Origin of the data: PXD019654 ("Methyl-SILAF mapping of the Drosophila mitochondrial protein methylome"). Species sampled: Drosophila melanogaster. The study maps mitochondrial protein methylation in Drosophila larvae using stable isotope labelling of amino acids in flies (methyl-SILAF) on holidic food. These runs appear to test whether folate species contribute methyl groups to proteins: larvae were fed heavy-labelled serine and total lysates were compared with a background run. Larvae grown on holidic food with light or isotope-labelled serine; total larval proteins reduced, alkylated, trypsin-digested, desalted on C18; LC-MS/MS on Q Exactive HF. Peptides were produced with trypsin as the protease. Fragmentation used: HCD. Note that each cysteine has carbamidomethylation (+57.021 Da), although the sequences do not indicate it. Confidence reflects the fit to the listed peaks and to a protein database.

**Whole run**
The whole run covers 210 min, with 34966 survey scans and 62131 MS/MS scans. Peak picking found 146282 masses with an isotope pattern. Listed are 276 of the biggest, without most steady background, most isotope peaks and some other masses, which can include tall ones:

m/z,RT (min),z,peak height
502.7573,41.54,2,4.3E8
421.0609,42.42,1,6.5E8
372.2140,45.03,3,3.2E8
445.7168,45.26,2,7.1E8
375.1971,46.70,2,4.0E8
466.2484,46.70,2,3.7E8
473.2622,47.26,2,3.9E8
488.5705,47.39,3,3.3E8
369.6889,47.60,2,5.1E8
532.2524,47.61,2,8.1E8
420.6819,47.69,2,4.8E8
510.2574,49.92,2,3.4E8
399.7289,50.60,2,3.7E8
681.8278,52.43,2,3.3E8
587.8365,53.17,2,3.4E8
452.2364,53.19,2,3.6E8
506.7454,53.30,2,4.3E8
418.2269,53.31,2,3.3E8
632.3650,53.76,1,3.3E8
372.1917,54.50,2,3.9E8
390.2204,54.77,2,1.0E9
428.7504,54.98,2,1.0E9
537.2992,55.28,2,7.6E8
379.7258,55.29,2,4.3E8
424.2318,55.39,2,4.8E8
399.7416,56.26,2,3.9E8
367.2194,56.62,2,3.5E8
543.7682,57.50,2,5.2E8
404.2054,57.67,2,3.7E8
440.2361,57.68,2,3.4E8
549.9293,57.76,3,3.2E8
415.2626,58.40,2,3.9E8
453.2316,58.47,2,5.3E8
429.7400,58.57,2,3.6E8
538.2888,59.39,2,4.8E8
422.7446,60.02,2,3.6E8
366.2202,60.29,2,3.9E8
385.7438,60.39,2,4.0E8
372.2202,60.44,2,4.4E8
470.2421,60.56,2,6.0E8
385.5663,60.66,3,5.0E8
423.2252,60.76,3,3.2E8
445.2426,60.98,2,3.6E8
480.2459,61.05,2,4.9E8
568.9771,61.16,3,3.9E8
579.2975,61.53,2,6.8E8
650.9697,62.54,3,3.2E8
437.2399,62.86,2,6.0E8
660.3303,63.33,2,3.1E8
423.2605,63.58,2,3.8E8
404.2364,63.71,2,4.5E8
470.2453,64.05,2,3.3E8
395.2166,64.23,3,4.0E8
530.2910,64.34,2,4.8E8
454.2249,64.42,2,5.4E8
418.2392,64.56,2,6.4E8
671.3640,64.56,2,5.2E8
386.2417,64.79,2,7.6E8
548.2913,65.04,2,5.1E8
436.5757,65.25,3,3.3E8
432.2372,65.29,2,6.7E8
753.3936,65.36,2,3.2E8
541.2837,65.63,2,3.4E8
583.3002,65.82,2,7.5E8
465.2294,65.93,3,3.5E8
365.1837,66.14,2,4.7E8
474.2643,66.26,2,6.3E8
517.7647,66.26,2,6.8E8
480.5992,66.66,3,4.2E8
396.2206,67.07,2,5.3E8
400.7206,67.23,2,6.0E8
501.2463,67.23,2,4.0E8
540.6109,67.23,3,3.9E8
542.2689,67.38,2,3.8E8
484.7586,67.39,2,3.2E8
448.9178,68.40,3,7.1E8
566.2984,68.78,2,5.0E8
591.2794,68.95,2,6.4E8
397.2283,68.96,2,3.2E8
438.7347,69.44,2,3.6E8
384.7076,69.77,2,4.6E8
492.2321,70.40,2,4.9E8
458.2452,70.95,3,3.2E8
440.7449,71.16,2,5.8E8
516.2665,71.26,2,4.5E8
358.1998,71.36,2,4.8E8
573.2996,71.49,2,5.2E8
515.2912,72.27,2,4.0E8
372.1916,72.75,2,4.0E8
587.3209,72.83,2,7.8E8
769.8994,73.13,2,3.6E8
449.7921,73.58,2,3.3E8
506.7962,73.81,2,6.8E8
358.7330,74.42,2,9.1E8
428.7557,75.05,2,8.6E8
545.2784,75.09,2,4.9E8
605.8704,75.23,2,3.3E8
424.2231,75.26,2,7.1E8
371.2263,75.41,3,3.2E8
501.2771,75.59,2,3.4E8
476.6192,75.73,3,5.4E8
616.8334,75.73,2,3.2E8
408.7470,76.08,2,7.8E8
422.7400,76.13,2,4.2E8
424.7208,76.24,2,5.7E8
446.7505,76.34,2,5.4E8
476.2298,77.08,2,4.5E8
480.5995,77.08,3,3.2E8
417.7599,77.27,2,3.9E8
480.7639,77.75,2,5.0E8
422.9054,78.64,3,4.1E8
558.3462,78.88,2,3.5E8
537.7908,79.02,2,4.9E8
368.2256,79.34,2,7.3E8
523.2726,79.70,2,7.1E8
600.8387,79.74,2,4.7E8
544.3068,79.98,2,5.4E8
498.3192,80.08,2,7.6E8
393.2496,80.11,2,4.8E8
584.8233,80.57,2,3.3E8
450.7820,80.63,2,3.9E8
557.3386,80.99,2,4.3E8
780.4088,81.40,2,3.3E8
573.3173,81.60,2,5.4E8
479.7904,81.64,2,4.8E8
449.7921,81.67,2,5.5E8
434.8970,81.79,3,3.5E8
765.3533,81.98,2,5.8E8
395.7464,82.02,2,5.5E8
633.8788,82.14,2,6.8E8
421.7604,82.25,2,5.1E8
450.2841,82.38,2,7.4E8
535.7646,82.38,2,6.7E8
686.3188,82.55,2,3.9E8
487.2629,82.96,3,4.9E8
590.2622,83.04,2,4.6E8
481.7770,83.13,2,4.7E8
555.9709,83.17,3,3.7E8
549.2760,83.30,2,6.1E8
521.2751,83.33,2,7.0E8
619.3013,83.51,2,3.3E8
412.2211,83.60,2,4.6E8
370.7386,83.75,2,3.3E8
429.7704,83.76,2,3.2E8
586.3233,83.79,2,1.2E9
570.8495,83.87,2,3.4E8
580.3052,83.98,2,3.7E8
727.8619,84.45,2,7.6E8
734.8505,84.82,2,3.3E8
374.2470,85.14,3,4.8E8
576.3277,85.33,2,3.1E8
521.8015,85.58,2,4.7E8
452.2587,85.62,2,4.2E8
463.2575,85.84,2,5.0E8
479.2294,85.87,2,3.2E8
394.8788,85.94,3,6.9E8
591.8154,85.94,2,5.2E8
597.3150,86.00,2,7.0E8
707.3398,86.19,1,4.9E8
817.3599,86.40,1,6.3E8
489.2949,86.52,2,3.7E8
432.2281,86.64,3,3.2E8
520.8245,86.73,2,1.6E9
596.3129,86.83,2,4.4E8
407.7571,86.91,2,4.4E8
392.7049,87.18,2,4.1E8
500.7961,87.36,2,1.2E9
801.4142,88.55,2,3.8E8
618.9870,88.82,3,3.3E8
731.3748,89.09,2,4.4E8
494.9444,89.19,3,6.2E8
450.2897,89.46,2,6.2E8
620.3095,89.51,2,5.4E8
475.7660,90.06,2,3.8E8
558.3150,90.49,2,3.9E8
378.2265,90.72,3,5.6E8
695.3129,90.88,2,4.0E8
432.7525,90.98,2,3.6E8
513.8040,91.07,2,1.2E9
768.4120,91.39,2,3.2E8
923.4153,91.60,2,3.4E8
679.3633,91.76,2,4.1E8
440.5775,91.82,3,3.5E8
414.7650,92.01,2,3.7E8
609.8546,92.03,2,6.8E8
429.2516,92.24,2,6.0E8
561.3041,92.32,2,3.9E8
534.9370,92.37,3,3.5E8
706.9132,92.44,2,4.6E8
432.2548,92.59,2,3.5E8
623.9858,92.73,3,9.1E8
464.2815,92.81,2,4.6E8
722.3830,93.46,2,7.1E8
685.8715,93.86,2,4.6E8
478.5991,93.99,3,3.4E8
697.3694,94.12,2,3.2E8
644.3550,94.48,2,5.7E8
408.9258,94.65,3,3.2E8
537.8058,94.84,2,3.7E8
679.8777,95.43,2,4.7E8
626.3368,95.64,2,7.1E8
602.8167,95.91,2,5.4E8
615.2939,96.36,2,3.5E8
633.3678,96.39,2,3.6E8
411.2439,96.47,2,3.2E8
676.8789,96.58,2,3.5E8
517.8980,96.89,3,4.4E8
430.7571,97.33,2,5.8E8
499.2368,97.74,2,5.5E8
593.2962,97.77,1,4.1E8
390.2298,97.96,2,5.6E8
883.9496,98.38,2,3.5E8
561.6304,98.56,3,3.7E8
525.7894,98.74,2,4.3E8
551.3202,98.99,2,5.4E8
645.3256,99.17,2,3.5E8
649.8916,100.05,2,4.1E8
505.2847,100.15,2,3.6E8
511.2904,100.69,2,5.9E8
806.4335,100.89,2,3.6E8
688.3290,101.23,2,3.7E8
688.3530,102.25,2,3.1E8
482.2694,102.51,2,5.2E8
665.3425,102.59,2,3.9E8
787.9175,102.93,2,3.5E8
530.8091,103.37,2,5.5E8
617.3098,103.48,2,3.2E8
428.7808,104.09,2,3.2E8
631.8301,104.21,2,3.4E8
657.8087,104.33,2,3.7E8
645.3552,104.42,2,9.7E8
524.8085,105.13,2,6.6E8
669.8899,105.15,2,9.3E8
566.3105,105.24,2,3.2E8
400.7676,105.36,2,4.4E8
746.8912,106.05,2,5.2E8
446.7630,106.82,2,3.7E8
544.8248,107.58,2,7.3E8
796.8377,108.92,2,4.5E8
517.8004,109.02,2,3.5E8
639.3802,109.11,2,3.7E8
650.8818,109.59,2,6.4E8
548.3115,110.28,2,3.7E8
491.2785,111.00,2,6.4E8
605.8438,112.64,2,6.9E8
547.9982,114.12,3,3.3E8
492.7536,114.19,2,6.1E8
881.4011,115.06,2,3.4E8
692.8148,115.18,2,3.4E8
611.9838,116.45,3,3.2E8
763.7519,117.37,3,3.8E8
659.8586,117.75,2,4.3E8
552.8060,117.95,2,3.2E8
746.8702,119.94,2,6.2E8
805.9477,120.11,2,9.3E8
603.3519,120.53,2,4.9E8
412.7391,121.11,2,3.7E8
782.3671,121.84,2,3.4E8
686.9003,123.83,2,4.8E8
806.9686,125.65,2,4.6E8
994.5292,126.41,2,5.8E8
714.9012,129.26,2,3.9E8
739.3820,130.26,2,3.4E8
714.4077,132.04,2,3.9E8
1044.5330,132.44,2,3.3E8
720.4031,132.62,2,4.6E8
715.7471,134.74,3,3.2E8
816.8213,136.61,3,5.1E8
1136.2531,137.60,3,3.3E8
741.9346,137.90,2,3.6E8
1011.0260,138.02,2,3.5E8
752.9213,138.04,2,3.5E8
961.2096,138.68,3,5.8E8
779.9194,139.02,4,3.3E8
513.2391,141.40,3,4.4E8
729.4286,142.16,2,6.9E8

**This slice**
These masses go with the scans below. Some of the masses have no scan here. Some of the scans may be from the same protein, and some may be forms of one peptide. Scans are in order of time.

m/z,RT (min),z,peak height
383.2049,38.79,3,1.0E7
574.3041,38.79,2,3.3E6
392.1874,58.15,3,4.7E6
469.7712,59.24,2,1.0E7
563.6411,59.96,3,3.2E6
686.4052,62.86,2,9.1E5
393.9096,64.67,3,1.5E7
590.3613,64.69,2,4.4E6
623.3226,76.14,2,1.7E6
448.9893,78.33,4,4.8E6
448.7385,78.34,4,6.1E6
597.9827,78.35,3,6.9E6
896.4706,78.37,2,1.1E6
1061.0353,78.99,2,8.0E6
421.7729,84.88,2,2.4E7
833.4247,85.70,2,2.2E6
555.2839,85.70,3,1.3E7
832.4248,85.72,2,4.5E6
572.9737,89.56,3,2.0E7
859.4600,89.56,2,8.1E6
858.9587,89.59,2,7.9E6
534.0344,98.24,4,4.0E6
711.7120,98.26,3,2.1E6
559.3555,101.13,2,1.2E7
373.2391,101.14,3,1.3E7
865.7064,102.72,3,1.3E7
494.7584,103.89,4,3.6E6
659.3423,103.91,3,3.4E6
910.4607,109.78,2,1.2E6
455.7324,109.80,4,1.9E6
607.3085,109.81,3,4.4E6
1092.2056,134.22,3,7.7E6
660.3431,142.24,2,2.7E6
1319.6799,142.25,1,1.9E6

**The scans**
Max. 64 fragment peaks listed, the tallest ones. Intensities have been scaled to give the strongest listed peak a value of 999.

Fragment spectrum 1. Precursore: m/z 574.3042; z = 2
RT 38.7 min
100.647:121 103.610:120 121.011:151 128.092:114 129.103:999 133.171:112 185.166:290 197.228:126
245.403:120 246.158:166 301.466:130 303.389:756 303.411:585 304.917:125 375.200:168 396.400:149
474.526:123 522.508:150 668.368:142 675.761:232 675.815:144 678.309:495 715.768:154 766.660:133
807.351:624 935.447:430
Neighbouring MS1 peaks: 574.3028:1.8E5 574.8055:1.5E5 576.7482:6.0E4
Annotated peaks: y7 807.351, y6 678.309, y8 935.447, a2 185.166, y3 375.200, y2 246.158
First choice: VLKETSDEAR
Est. probability: 99%
Other possibilities: n/a

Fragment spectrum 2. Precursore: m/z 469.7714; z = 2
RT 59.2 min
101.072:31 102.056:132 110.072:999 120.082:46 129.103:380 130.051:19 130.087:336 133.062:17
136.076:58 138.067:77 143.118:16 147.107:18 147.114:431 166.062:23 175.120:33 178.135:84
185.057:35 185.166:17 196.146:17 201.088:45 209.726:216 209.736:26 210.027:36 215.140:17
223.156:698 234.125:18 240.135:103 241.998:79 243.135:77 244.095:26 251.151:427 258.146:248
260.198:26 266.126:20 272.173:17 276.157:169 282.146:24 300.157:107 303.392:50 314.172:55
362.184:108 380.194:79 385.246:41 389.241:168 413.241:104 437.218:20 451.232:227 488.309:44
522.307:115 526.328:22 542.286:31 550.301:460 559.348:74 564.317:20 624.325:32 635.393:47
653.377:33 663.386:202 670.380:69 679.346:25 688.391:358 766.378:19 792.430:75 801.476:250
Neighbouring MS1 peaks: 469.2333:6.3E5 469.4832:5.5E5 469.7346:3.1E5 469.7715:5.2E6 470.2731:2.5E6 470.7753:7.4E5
Annotated peaks: imm H 110.072, a2 223.156, b5 550.301, y1 147.114, b2 251.151, y1-H2O 129.103, y6 688.391, y1-NH3 130.087, y7 801.476, y2-H2O 258.146, b4 451.232, b6 663.386, y2 276.157, y3 389.241, imm E 102.056, a5 522.307, b3-H2O 362.184, int(EAV) 300.157, int(IEAV) 413.241, b3 380.194, int(IE) 243.135, b7 792.430, y5 559.348, y6-H2O 670.380, int(IEA) 314.172, a6 635.393, int(EA) 201.088, y4 488.309, int(EAV-H2O) 282.146, int(IE-CO) 215.140
First choice: HIEAVLEK
Est. probability: 99%
Other possibilities: n/a

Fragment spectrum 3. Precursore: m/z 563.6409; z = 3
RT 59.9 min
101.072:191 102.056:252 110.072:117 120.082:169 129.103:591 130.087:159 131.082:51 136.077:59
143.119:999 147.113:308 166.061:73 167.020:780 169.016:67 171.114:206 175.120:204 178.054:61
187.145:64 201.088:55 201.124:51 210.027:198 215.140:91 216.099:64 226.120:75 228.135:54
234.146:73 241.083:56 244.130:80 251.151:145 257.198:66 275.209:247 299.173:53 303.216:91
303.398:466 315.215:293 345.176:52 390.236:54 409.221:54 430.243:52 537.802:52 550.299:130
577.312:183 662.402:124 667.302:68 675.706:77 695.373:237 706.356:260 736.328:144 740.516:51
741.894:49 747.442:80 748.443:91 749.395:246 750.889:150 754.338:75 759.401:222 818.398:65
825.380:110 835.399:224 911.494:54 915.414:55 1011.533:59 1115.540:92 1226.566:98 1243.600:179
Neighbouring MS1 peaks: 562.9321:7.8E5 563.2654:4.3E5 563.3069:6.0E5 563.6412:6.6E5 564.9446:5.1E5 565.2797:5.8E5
Annotated peaks: a2 143.119, y1-H2O 129.103, y1 147.113, imm E 102.056, y2 275.209, y12 2+ 695.373, y13 2+ 759.401, b2 171.114, imm Q 101.072, y1-NH3 130.087, y13-NH3 2+ 750.889, y2-H2O 257.198, y3 390.236, b3 299.173, y9 2+ 537.802
First choice: AVQSIDREATNIDKK isolated at M+1
Est. probability: 90%
Other possibilities: n/a

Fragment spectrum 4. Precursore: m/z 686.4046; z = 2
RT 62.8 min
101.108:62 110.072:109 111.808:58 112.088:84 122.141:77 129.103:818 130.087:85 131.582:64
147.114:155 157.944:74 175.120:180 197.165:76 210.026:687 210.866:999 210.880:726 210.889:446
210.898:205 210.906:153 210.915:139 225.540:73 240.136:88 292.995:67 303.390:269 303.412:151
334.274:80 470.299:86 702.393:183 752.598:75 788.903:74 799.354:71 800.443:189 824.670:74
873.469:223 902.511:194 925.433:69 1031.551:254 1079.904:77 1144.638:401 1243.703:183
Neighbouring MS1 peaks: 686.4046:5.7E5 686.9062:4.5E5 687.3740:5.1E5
Annotated peaks: y1-H2O 129.103, y10 1144.638, y9 1031.551, y8 902.511, y11 1243.703, y6 702.393, y1 147.114, b4 470.299, y1-NH3 130.087, imm R-NH3 112.088, a1 101.108
First choice: KVLESIGRDNIK
Est. probability: 99%
Other possibilities: n/a

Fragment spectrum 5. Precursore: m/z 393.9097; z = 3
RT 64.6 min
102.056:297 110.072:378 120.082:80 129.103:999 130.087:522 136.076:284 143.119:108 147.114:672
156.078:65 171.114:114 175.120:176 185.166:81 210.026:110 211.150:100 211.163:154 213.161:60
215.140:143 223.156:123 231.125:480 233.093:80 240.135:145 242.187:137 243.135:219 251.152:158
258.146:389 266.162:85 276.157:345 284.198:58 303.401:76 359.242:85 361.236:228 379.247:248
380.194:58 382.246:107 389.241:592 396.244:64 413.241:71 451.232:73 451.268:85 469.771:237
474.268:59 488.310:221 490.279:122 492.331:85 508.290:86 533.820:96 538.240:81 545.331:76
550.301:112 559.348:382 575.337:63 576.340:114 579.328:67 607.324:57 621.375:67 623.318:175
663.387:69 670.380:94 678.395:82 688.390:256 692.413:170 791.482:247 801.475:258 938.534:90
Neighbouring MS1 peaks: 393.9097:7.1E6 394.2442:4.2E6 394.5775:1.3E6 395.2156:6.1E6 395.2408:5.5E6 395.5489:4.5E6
Against scan 2, this peptide measures about 241.18 Da heavier. The peaks in common include that scan's y1, y2, y3, y4, y5, y6 and y7. Shifted by that mass: that scan's b2 to 492.331 (b4 here), b3 to 621.375 (b5 here), b4 to 692.413 (b6 here), b5 to 791.482 (b7 here).
Annotated peaks: y1-H2O 129.103, y1 147.114, y3 389.241, y1-NH3 130.087, y2-H2O 258.146, y5 559.348, imm H 110.072, y2 276.157, imm E 102.056, y7 801.475, y6 688.390, b3 379.247, b7 791.482, y8 2+ 469.771, b3-H2O 361.236, y4 488.310, int(IE) 243.135, b6 692.413, int(HI) 251.152, int(IE-CO) 215.140, b2 242.187, int(HI-CO) 223.156, int(AV) 171.114, int(AV-CO) 143.119, y9 2+ 533.820, y6-H2O 670.380, y8 938.534, int(KHIE) 508.290, b4 492.331, int(KH) 266.162, int(VL-CO) 185.166, int(HIEA) 451.232, int(IEAV) 413.241, b5 621.375, b7 2+ 396.244, int(VL) 213.161, int(AVL) 284.198, int(HIE) 380.194
First choice: LKHIEAVLEK
Est. probability: 99%
Other possibilities: n/a

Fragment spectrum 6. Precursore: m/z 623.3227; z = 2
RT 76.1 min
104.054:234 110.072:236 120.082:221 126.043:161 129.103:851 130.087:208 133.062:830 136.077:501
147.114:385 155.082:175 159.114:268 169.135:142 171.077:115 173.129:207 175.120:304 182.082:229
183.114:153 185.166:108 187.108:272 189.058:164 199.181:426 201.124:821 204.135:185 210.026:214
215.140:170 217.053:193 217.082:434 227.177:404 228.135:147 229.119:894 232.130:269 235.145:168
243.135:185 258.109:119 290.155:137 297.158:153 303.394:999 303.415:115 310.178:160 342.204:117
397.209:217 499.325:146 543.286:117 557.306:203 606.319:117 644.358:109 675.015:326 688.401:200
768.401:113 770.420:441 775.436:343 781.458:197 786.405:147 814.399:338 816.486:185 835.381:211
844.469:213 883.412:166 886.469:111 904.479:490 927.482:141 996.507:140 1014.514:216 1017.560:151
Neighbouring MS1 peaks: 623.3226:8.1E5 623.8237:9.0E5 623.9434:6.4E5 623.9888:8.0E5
Annotated peaks: b2 229.119, y1 133.062, a2 201.124, b8 814.399, y2 232.130, b10 1014.514, a8 786.405, b9 927.482, b10-H2O 996.507, b5 543.286
First choice: LDADKDGVISVN
Est. probability: 99%
Other possibilities: n/a

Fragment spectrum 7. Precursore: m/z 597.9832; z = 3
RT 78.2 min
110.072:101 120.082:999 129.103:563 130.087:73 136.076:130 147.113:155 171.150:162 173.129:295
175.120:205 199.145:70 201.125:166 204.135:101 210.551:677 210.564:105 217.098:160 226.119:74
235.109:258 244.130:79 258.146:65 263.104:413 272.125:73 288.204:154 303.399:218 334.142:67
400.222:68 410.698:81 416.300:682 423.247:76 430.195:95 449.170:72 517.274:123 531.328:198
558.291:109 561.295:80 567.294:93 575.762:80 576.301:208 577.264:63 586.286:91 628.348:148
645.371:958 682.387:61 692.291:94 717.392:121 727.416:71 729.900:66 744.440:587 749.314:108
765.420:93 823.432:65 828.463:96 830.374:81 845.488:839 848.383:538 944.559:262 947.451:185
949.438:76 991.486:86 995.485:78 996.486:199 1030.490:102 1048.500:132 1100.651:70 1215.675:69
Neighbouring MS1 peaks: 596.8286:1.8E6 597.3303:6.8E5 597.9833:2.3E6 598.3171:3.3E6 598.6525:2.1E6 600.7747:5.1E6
Annotated peaks: imm F 120.082, y5 645.371, y7 845.488, y3 416.300, y6 744.440, y1-H2O 129.103, b8 848.383, b2 263.104, int(VT-CO) 173.129, y8 944.559, a2 235.109, y4 531.328, b9 947.451, int(VT) 201.125, int(VV-CO) 171.150, y1 147.113, y5-NH3 628.348, b10 1048.500, b7 749.314, b10-H2O 1030.490, y7-NH3 828.463, int(DADK) 430.195, b6 692.291, y14 2+ 765.420, b8-H2O 830.374, int(DK) 244.130, y7 2+ 423.247, int(DGV) 272.125, y1-NH3 130.087, b4 449.170, y6-NH3 727.416, y10 1100.651, int(VV) 199.145, y11 1215.675, int(KDGV) 400.222, b3 334.142, y13 2+ 729.900, b5 577.264
First choice: FDADKDGVVTVNDIRK
Est. probability: 99%
Other possibilities: n/a

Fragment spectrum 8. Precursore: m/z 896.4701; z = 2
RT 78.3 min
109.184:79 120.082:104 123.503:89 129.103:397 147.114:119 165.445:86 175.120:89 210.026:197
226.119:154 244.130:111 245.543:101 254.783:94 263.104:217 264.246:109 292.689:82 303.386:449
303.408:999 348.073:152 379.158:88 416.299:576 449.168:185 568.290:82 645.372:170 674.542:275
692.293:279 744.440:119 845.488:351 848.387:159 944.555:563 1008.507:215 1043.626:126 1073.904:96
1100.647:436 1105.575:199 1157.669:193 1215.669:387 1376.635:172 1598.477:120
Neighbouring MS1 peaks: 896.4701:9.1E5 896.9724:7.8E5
The same neutral mass as scan 7, in a different charge state and at about the same time. Shared peaks include that scan's y1, y3, y5, y6, y7, y8, y10 and y11.
Annotated peaks: y3 416.299, y8 944.555, y10 1100.647, y1-H2O 129.103, y11 1215.669, y7 845.488, b6 692.293, b2 263.104, b4 449.168, b13 1376.635, y5 645.372, b8 848.387, y9 1043.626, y1 147.114, y6 744.440, int(DK) 244.130, imm F 120.082
First choice: FDADKDGVVTVNDIRK
Est. probability: 99%
Other possibilities: n/a

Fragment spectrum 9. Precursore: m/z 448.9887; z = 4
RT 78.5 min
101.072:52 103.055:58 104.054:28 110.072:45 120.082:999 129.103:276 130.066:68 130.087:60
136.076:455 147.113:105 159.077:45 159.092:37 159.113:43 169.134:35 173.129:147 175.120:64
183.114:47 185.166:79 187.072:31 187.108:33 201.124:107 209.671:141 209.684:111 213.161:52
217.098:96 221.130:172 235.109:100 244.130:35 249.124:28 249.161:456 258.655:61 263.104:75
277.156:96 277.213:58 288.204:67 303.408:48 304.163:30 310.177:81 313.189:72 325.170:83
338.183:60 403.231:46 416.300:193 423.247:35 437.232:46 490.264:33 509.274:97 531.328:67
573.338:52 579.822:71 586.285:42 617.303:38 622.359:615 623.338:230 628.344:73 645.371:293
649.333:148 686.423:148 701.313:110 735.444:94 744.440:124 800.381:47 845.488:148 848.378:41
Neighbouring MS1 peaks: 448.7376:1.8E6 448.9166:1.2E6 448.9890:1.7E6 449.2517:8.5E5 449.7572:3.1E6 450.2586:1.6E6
Annotated peaks: imm F 120.082, y5 645.371, y1-H2O 129.103, y3 416.300, y7 845.488, y6 744.440, y1 147.113, a2 235.109, b2 263.104, y5-NH3 628.344, y4 531.328, y1-NH3 130.087, b8 848.378, y7 2+ 423.247
First choice: FDADKDGVVTVNDIRK isolated at M+1
Est. probability: 99%
Other possibilities: n/a

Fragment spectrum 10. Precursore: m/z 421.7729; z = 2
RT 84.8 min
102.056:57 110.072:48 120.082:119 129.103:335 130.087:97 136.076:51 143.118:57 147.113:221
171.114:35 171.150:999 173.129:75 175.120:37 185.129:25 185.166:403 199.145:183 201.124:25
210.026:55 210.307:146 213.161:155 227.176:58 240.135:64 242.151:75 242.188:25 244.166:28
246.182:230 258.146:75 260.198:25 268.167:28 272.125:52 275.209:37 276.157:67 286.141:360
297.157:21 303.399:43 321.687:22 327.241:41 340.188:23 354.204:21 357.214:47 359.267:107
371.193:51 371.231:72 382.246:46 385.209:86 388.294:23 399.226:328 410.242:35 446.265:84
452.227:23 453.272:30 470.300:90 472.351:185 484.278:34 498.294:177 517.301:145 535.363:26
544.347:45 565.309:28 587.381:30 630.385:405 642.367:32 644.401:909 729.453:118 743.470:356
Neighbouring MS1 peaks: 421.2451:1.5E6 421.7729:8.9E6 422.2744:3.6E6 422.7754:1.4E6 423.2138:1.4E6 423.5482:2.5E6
Annotated peaks: a2 171.150, y6 644.401, int(LV-CO) 185.166, int(GDL) 286.141, y7 743.470, y1-H2O 129.103, int(GDLL) 399.226, y2 246.182, y1 147.113, y4 472.351, b2 199.145, int(LV) 213.161, y3 359.267, y1-NH3 130.087, int(VGDL) 385.209, int(LL) 227.176, int(VGD) 272.125, b4 371.193, b5 484.278, y5 587.381
First choice: VVGDLLVK
Est. probability: 99%
Other possibilities: n/a

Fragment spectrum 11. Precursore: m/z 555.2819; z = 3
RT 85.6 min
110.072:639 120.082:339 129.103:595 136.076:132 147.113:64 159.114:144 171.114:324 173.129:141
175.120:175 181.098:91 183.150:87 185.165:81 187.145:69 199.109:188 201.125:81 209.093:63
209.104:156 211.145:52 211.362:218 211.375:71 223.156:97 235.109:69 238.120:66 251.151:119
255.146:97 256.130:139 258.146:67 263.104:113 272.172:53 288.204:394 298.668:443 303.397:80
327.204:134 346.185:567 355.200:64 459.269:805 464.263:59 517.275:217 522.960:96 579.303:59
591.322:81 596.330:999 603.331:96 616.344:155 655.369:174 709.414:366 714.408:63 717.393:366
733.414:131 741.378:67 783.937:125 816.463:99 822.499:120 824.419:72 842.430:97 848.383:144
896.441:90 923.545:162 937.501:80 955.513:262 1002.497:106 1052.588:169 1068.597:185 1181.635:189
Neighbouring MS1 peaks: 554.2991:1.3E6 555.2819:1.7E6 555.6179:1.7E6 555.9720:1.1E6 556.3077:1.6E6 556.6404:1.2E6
Relative to scan 8, the neutral mass is about 128.10 Da lighter. Recurring here: scan 8's b2 and b8. Shifted by that mass: that scan's y3 to 288.204 (y2 here), y5 to 517.275 (y4 here), y6 to 616.344 (y5 here), y7 to 717.393 (y6 here), y8 to 816.463 (y7 here).
Annotated peaks: y2 288.204, y6 717.393, imm F 120.082, y4 517.275, y1 175.120, y5 616.344, b8 848.383, b2 263.104, y7 816.463, a2 235.109
First choice: FDADKDGVVTVNDIR
Est. probability: 99%
Other possibilities: n/a

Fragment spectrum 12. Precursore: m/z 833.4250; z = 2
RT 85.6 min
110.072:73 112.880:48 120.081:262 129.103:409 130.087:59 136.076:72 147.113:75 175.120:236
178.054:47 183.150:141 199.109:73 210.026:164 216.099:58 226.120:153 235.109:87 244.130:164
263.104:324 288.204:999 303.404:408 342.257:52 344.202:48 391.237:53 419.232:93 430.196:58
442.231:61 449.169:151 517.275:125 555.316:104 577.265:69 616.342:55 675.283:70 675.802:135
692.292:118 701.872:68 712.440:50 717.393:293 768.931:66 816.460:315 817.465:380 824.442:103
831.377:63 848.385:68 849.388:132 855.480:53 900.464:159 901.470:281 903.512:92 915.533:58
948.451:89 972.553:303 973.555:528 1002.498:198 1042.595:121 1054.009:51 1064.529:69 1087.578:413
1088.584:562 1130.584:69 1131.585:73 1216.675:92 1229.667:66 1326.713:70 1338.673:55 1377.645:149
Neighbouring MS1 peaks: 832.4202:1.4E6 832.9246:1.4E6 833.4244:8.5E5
Annotated peaks: y2 288.204, y10 13C 1088.584, y9 13C 973.555, y10 1087.578, y7 13C 817.465, b2 263.104, y7 816.460, y9 972.553, y6 717.393, imm F 120.081, y1 175.120, b4 449.169, b8 13C 849.388, y4 517.275, b6 692.292, a2 235.109, b5 577.265, b8 848.385, int(VNDI) 442.231, y8 915.533, int(DADK) 430.196, y5 616.342
First choice: FDADKDGVVTVNDIR isolated at M+2
Est. probability: 99%
Other possibilities: n/a

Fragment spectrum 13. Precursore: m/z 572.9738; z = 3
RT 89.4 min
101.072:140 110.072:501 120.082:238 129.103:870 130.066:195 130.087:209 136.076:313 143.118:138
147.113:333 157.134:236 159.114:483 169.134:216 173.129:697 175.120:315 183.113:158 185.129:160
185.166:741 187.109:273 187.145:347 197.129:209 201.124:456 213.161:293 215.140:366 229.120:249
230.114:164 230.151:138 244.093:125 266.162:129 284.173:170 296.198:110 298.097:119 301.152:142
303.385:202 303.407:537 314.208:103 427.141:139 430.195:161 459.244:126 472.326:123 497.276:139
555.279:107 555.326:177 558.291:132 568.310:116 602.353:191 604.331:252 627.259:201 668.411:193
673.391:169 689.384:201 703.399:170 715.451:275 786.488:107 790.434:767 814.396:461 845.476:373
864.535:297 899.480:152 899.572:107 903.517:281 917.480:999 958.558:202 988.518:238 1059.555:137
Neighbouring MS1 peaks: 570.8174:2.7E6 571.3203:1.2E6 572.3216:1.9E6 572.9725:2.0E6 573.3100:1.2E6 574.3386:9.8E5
Relative to scan 6, the neutral mass is about 471.27 Da heavier. Recurring here: scan 6's b2 and b8. Moved by the same mass: that scan's y1 to 604.331 (y5 here), y2 to 703.399 (y6 here).
Annotated peaks: y1-H2O 129.103, y7 790.434, b8 814.396, a2 201.124, y1 147.113, y8 903.517, y5 604.331, b2 229.120, y1-NH3 130.087, y6 703.399, y2-H2O 230.151
First choice: LDADKDGVISVNEITK
Est. probability: 90%
Other possibilities: n/a
Probably co-isolated: VLTLASAAAPMSPETKK, charge 3, m/z 572.32; its peaks: b2 213.161, b3 314.208, y5 602.353, y6 689.384, y8 917.480, y9 988.518, y10 1059.555

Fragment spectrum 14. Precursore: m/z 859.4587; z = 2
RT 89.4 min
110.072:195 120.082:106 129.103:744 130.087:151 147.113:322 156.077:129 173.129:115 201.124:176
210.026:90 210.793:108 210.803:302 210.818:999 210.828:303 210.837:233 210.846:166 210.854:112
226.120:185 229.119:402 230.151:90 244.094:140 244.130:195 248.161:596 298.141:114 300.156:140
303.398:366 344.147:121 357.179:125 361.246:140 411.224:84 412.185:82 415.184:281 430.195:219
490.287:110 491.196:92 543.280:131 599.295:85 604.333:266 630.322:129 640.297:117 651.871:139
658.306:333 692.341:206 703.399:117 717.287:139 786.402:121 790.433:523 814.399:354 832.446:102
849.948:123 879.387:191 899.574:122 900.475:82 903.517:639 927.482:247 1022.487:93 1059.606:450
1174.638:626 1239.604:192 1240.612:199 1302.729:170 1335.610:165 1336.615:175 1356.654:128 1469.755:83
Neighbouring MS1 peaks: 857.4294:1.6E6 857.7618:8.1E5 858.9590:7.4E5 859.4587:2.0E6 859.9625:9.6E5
Annotated peaks: y1-H2O 129.103, y8 903.517, y11 1174.638, y2 248.161, y7 790.433, y10 1059.606, b2 229.119, b8 814.399, b6 658.306, y1 147.113, b4 415.184, y5 604.333, b9 927.482, int(DADK) 430.195, int(DK) 244.130, a2 201.124, y12 1302.729, y1-NH3 130.087, y3 361.246, int(NE) 244.094, b3 300.156, y12 2+ 651.871, b5 543.280, int(NEI) 357.179, parent-H2O 2+ 849.948, a8 786.402, b6-H2O 640.297, y6 703.399, y4 490.287, y2-H2O 230.151, b14 1469.755
First choice: LDADKDGVISVNEITK isolated at M+1
Est. probability: 99%
Other possibilities: n/a

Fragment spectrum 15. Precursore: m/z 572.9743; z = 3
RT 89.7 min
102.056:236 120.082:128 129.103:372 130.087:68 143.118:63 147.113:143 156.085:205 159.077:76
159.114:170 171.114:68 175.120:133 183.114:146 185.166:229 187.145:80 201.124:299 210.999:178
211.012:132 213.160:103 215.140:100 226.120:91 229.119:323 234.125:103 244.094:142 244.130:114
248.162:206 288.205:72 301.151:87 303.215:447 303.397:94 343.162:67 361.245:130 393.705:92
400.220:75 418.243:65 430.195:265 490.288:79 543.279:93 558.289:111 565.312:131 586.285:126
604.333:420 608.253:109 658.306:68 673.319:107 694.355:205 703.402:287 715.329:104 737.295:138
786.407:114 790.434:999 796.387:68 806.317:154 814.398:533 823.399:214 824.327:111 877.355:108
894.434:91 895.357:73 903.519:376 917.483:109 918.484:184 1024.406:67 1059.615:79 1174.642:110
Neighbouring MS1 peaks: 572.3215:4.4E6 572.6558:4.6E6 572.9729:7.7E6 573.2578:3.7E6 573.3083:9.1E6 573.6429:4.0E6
Same precursor as scan 13 and at about the same time. The peaks in common include scan 13's b2, b8, y1, y5, y6, y7 and y8.
Annotated peaks: y7 790.434, b8 814.398, y5 604.333, y8 903.519, y1-H2O 129.103, b2 229.119, a2 201.124, y6 703.402, int(DADK) 430.195, imm E 102.056, int(VI-CO) 185.166, y2 248.162, y1 147.113, int(NE) 244.094, y3 361.245, int(DK) 244.130, a8 786.407, y11 1174.642, b7 715.329, int(VI) 213.160, int(IT) 215.140, b5 543.279, int(KDG) 301.151, int(IT-CO) 187.145, y10 1059.615, y4 490.288, int(KDGV) 400.220, y1-NH3 130.087, b8-H2O 796.387, b6 658.306, int(VNE) 343.162
First choice: LDADKDGVISVNEITK
Est. probability: 99%
Other possibilities: n/a

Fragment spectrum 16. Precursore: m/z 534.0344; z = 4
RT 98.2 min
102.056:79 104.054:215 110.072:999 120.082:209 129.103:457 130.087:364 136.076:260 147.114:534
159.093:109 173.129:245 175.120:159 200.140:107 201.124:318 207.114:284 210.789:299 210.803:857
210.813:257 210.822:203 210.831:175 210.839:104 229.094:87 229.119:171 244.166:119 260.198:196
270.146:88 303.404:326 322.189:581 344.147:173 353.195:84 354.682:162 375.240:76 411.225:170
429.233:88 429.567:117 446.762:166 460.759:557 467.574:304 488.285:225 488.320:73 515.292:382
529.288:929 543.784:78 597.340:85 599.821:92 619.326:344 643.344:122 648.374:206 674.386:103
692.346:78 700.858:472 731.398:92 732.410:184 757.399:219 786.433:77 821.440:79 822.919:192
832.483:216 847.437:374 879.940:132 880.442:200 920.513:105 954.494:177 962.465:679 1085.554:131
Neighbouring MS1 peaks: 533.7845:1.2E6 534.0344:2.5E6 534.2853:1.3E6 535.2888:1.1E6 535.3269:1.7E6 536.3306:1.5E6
Annotated peaks: imm H 110.072, b8 2+ 529.288, y8 962.465, b7 2+ 460.759, y1 147.114, b11 2+ 700.858, y1-H2O 129.103, y7 847.437, y1-NH3 130.087, y5 619.326, int(ID-CO) 201.124, b11 3+ 467.574, y4 488.285, b12 2+ 757.399, imm M 104.054, b14 2+ 13C 880.442, y2 260.198, b13 2+ 822.919, y6 732.410, int(IDD) 344.147, int(ID) 229.119, b6 2+ 411.225, b5 2+ 354.682, b14 2+ 879.940, b10 2+ 643.344, b10 3+ 13C 429.567, b7 920.513, b10 3+ 429.233, int(NN) 229.094, b8 3+ 353.195, imm E 102.056, b6 821.440, b11-NH3 2+ 692.346
First choice: RRHEEIVHIDDLMNNIK isolated at M+1
Est. probability: 99%
Other possibilities: n/a

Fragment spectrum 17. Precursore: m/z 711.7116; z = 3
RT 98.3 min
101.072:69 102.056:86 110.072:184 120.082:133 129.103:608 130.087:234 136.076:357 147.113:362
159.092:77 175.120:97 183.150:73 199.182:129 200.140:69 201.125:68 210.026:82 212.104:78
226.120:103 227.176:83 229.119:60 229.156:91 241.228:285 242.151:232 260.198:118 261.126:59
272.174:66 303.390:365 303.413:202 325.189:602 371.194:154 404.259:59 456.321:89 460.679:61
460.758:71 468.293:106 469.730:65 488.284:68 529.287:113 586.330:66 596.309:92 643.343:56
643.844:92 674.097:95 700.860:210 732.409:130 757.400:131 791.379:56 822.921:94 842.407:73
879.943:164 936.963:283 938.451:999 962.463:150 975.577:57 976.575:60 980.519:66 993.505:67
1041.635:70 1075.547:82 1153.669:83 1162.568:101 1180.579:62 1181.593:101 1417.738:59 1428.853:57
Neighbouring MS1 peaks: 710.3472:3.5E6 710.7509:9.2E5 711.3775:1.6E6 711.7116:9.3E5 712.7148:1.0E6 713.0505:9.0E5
Annotated peaks: y1-H2O 129.103, y1 147.113, b15 2+ 936.963, y1-NH3 130.087, b11 2+ 700.860, imm H 110.072, b14 2+ 879.943, y8 962.463, b12 2+ 757.400, y6 732.409, y2 260.198, b8 2+ 529.287, b13 2+ 822.921, b10 2+ 13C 643.844, imm E 102.056, y9 1075.547, b7 2+ 460.758, y4 488.284, b16 2+ 993.505, b10 2+ 643.343
First choice: RRHEEIVHIDDLMNNIK isolated at M+1
Est. probability: 99%
Other possibilities: n/a

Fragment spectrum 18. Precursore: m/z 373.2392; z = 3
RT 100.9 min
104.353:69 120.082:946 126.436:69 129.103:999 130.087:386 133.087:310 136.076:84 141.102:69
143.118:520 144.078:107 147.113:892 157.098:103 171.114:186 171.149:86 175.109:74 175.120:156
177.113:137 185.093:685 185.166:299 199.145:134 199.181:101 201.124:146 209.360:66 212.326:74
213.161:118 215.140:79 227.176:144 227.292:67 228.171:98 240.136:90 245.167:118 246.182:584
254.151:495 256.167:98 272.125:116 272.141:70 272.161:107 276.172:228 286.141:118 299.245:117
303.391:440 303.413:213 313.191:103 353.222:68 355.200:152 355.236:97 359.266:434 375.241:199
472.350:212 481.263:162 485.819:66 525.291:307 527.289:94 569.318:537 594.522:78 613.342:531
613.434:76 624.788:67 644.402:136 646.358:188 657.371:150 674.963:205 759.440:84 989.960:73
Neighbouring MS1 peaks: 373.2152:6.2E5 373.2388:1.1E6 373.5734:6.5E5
Against scan 10, this peptide measures about 275.16 Da heavier. Shared peaks include that scan's y1, y2, y3, y4 and y6. Shifted by that mass: that scan's b4 to 646.358 (b6 here), b5 to 759.440 (b7 here).
Annotated peaks: y1-H2O 129.103, imm F 120.082, y1 147.113, y2 246.182, y3 359.266, y1-NH3 130.087, b2 276.172, y4 472.350, b3 375.241, b6 646.358, y6 644.402, int(GDL) 286.141, int(VGD) 272.125, y2-H2O 228.171, int(VVG) 256.167, b7 759.440, y9 2+ 485.819
First choice: FKVVGDLLVK
Est. probability: 99%
Other possibilities: n/a

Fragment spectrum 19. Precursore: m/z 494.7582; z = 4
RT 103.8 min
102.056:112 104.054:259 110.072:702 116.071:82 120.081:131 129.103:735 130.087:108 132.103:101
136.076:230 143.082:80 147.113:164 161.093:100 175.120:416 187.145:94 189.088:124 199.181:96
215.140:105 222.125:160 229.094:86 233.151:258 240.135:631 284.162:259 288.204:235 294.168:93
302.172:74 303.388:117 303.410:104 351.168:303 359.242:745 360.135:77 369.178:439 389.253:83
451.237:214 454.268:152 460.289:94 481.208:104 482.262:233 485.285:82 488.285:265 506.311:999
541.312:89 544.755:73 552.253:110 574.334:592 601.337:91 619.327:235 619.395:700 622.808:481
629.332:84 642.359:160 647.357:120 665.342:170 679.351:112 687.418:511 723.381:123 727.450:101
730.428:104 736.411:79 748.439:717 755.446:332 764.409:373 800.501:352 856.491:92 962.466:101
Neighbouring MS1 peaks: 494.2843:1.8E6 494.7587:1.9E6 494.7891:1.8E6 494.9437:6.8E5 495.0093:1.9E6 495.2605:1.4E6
Annotated peaks: y1-H2O 129.103, imm H 110.072, b10 2+ 622.808, b6 764.409, y4 488.285, imm M 104.054, y5 619.327, b7 2+ 451.237, b5 665.342, y1 147.113, imm E 102.056, b11 2+ 679.351, b4 552.253, y1-NH3 130.087, int(HIDD) 481.208, y8 962.466, b2 294.168, a6 736.411, int(MNN) 360.135
First choice: RHEEIVHIDDLMNNIK
Est. probability: 99%
Other possibilities: n/a

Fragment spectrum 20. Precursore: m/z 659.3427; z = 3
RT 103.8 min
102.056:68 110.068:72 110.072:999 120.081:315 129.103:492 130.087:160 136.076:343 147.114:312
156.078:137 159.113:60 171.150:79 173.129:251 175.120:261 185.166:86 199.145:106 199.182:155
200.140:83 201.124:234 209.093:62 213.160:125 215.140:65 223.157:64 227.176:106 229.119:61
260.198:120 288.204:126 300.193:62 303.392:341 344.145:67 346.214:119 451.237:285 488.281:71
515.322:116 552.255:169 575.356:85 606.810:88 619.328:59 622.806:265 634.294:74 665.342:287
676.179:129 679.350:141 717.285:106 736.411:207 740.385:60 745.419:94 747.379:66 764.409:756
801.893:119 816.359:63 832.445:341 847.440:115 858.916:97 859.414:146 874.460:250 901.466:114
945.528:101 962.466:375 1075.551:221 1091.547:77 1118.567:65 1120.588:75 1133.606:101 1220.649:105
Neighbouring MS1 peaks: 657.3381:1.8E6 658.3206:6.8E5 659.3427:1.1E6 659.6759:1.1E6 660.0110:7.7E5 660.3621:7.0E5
The same neutral mass as scan 19, at another charge and at about the same time. The peaks in common include that scan's b6, b7 2+, b10 2+, b11 2+, y1, y4, y5 and y8.
Annotated peaks: imm H 110.072, b6 764.409, y1-H2O 129.103, y8 962.466, y1 147.114, b5 665.342, b7 2+ 451.237, b10 2+ 622.806, int(ID-CO) 201.124, y9 1075.551, a6 736.411, b4 552.255, y1-NH3 130.087, b14 2+ 13C 859.414, b11 2+ 679.350, int(IV) 213.160, y2 260.198, b13 2+ 801.893, y7 847.440, b7 901.466, b14 2+ 858.916, y10 2+ 606.810, int(IV-CO) 185.166, y4 488.281, imm E 102.056, int(IDD) 344.145, b6-NH3 747.379, int(ID) 229.119, y5 619.328
First choice: RHEEIVHIDDLMNNIK
Est. probability: 99%
Other possibilities: n/a

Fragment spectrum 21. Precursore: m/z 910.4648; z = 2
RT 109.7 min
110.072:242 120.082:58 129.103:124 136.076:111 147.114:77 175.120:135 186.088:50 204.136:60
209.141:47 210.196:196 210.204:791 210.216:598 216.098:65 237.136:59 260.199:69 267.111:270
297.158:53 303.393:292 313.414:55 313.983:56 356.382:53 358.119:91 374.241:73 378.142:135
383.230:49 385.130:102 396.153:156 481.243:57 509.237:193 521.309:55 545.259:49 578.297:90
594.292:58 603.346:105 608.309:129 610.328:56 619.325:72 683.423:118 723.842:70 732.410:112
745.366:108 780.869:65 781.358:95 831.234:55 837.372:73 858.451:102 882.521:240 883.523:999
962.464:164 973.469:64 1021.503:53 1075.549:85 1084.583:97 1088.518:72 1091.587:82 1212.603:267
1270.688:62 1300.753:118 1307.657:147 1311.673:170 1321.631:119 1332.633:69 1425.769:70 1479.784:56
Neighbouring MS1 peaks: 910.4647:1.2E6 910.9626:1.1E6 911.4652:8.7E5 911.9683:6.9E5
Compared with scan 19, this peptide measures about 156.09 Da lighter. Recurring here: scan 19's y1, y5 and y8. Shifted by that mass: that scan's b6 to 608.309 (b5 here).
Annotated peaks: b2 267.111, y10 1212.603, imm H 110.072, b4 509.237, y11 1311.673, y8 962.464, b3 396.153, b3-H2O 378.142, b5 608.309, y1-H2O 129.103, y6 732.410, b6 745.366, b7 858.451, y9 1075.549, y1 147.114, y3 374.241, y5 619.325, b12 2+ 723.842, y2 260.199, b11 1332.633, b13 2+ 780.869, a4 481.243
First choice: HEEIVHIDDLMNNIK
Est. probability: 90%
Other possibilities: n/a

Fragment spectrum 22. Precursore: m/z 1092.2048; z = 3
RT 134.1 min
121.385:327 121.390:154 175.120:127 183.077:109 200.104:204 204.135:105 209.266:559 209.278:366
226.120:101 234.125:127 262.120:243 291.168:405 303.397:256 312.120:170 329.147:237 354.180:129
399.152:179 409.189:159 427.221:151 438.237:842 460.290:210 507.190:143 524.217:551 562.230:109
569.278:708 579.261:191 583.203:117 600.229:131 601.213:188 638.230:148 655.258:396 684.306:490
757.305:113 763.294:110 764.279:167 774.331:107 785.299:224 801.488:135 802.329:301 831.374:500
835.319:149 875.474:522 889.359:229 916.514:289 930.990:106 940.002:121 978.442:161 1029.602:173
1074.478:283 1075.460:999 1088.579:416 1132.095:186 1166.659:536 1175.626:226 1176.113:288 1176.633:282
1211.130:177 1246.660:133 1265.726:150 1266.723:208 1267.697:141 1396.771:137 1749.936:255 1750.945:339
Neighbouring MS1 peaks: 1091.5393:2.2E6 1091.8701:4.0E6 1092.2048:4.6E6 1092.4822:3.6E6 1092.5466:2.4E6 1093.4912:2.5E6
Annotated peaks: y10 1166.659, y15 2+ 875.474, y19 2+ 1088.579, y15 13C 1750.945, y8 916.514, y15 1749.936, b3 329.147, y4 460.290, y11 13C 1266.723, b2 200.104, b6-NH3 601.213, y20 2+ 1132.095, b4-NH3 399.152, y22 2+ 1211.130, y9 1029.602, b3-NH3 312.120, b7-NH3 764.279, int(PTVE) 427.221, y11 1265.726, b8-NH3 835.319, y12 1396.771, y7 801.488, y23 2+ 1246.660, b6-H2O 600.229, int(PQQ) 354.180, y1 175.120, y16 2+ 940.002, b7-H2O 763.294, b2-NH3 183.077, y16-H2O 2+ 930.990
First choice: QAESSDYAASSPTVEPQQMVHIDELVATIR isolated at M+2
Est. probability: 99%
Other possibilities: n/a

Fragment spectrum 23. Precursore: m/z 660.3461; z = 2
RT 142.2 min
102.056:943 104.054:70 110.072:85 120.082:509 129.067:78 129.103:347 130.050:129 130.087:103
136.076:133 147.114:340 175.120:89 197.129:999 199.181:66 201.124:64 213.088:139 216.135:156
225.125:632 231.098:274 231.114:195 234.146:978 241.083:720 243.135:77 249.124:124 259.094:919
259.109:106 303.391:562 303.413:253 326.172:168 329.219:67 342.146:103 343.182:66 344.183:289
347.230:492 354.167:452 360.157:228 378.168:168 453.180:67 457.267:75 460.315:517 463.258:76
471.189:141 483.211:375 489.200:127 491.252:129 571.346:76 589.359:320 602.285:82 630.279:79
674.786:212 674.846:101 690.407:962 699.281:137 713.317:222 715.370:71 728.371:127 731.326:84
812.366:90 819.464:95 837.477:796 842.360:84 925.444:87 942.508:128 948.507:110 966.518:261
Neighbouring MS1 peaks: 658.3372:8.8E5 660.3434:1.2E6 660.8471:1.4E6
Annotated peaks: a2 197.129, y2 234.146, y6 690.407, imm E 102.056, int(EE) 259.094, y7 837.477, int(EE-H2O) 241.083, b2 225.125, y4 460.315, imm F 120.082, y3 347.230, b3 354.167, b4 483.211, y1-H2O 129.103, y1 147.114, y5 589.359, int(TEL) 344.183, int(TE) 231.098, y8 966.518, int(EFT-H2O) 360.157, b6-H2O 713.317, int(FT-H2O) 231.114, int(EFT) 378.168, a3 326.172, y2-H2O 216.135, int(TE-H2O) 213.088, int(FTEL) 491.252, int(FT) 249.124, y8-H2O 948.507, y1-NH3 130.087, y7-H2O 819.464, b6 731.326, b7-H2O 842.360, a5 602.285, b5 630.279, int(LE) 243.135, y5-H2O 571.346, int(TELL) 457.267, y3-H2O 329.219, int(LS) 201.124
First choice: (-17.03)-QLEEFTELLSK
Est. probability: 99%
Other possibilities: n/a

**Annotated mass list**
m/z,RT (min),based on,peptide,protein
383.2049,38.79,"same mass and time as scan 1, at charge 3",VLKETSDEAR,Letm1
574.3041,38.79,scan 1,VLKETSDEAR,Letm1
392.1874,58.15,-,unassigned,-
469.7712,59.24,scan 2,HIEAVLEK,Letm1
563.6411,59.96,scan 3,AVQSIDREATNIDKK isolated at M+1,Letm1
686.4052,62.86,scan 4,KVLESIGRDNIK,Letm1
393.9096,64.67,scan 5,LKHIEAVLEK,Letm1
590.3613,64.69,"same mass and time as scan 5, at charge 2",LKHIEAVLEK,Letm1
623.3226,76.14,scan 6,LDADKDGVISVN,Letm1
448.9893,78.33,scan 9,FDADKDGVVTVNDIRK isolated at M+1,Letm1
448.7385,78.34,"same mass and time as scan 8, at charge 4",FDADKDGVVTVNDIRK,Letm1
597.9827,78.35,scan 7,FDADKDGVVTVNDIRK,Letm1
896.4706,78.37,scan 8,FDADKDGVVTVNDIRK,Letm1
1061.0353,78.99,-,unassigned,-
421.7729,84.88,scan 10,VVGDLLVK,Letm1
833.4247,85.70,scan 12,FDADKDGVVTVNDIR isolated at M+2,Letm1
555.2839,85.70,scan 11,FDADKDGVVTVNDIR,Letm1
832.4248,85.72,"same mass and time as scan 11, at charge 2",FDADKDGVVTVNDIR,Letm1
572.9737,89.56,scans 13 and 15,LDADKDGVISVNEITK,Letm1
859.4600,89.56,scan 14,LDADKDGVISVNEITK isolated at M+1,Letm1
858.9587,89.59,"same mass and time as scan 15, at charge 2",LDADKDGVISVNEITK,Letm1
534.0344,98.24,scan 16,RRHEEIVHIDDLMNNIK isolated at M+1,Letm1
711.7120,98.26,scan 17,RRHEEIVHIDDLMNNIK isolated at M+1,Letm1
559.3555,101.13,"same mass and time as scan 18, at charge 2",FKVVGDLLVK,Letm1
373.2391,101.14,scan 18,FKVVGDLLVK,Letm1
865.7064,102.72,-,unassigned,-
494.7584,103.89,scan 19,RHEEIVHIDDLMNNIK,Letm1
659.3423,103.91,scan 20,RHEEIVHIDDLMNNIK,Letm1
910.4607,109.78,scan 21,HEEIVHIDDLMNNIK,Letm1
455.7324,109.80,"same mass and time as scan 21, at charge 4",HEEIVHIDDLMNNIK,Letm1
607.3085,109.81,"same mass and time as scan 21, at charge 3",HEEIVHIDDLMNNIK,Letm1
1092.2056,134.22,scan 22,QAESSDYAASSPTVEPQQMVHIDELVATIR isolated at M+2,Letm1
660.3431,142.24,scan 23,(-17.03)-QLEEFTELLSK,Letm1
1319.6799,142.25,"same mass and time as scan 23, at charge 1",(-17.03)-QLEEFTELLSK,Letm1

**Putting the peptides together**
- Scans 1, 2, 3, 4, 5, 6, 7, 8, 9, 10, 11, 12, 13, 14, 15, 16, 17, 18, 19, 20, 21, 22 and 23: 16 peptides of Mitochondrial proton/calcium exchanger protein (Letm1, P91927). These scans cover residues 649-678, 689-740 and 745-808 of its 1013 residues.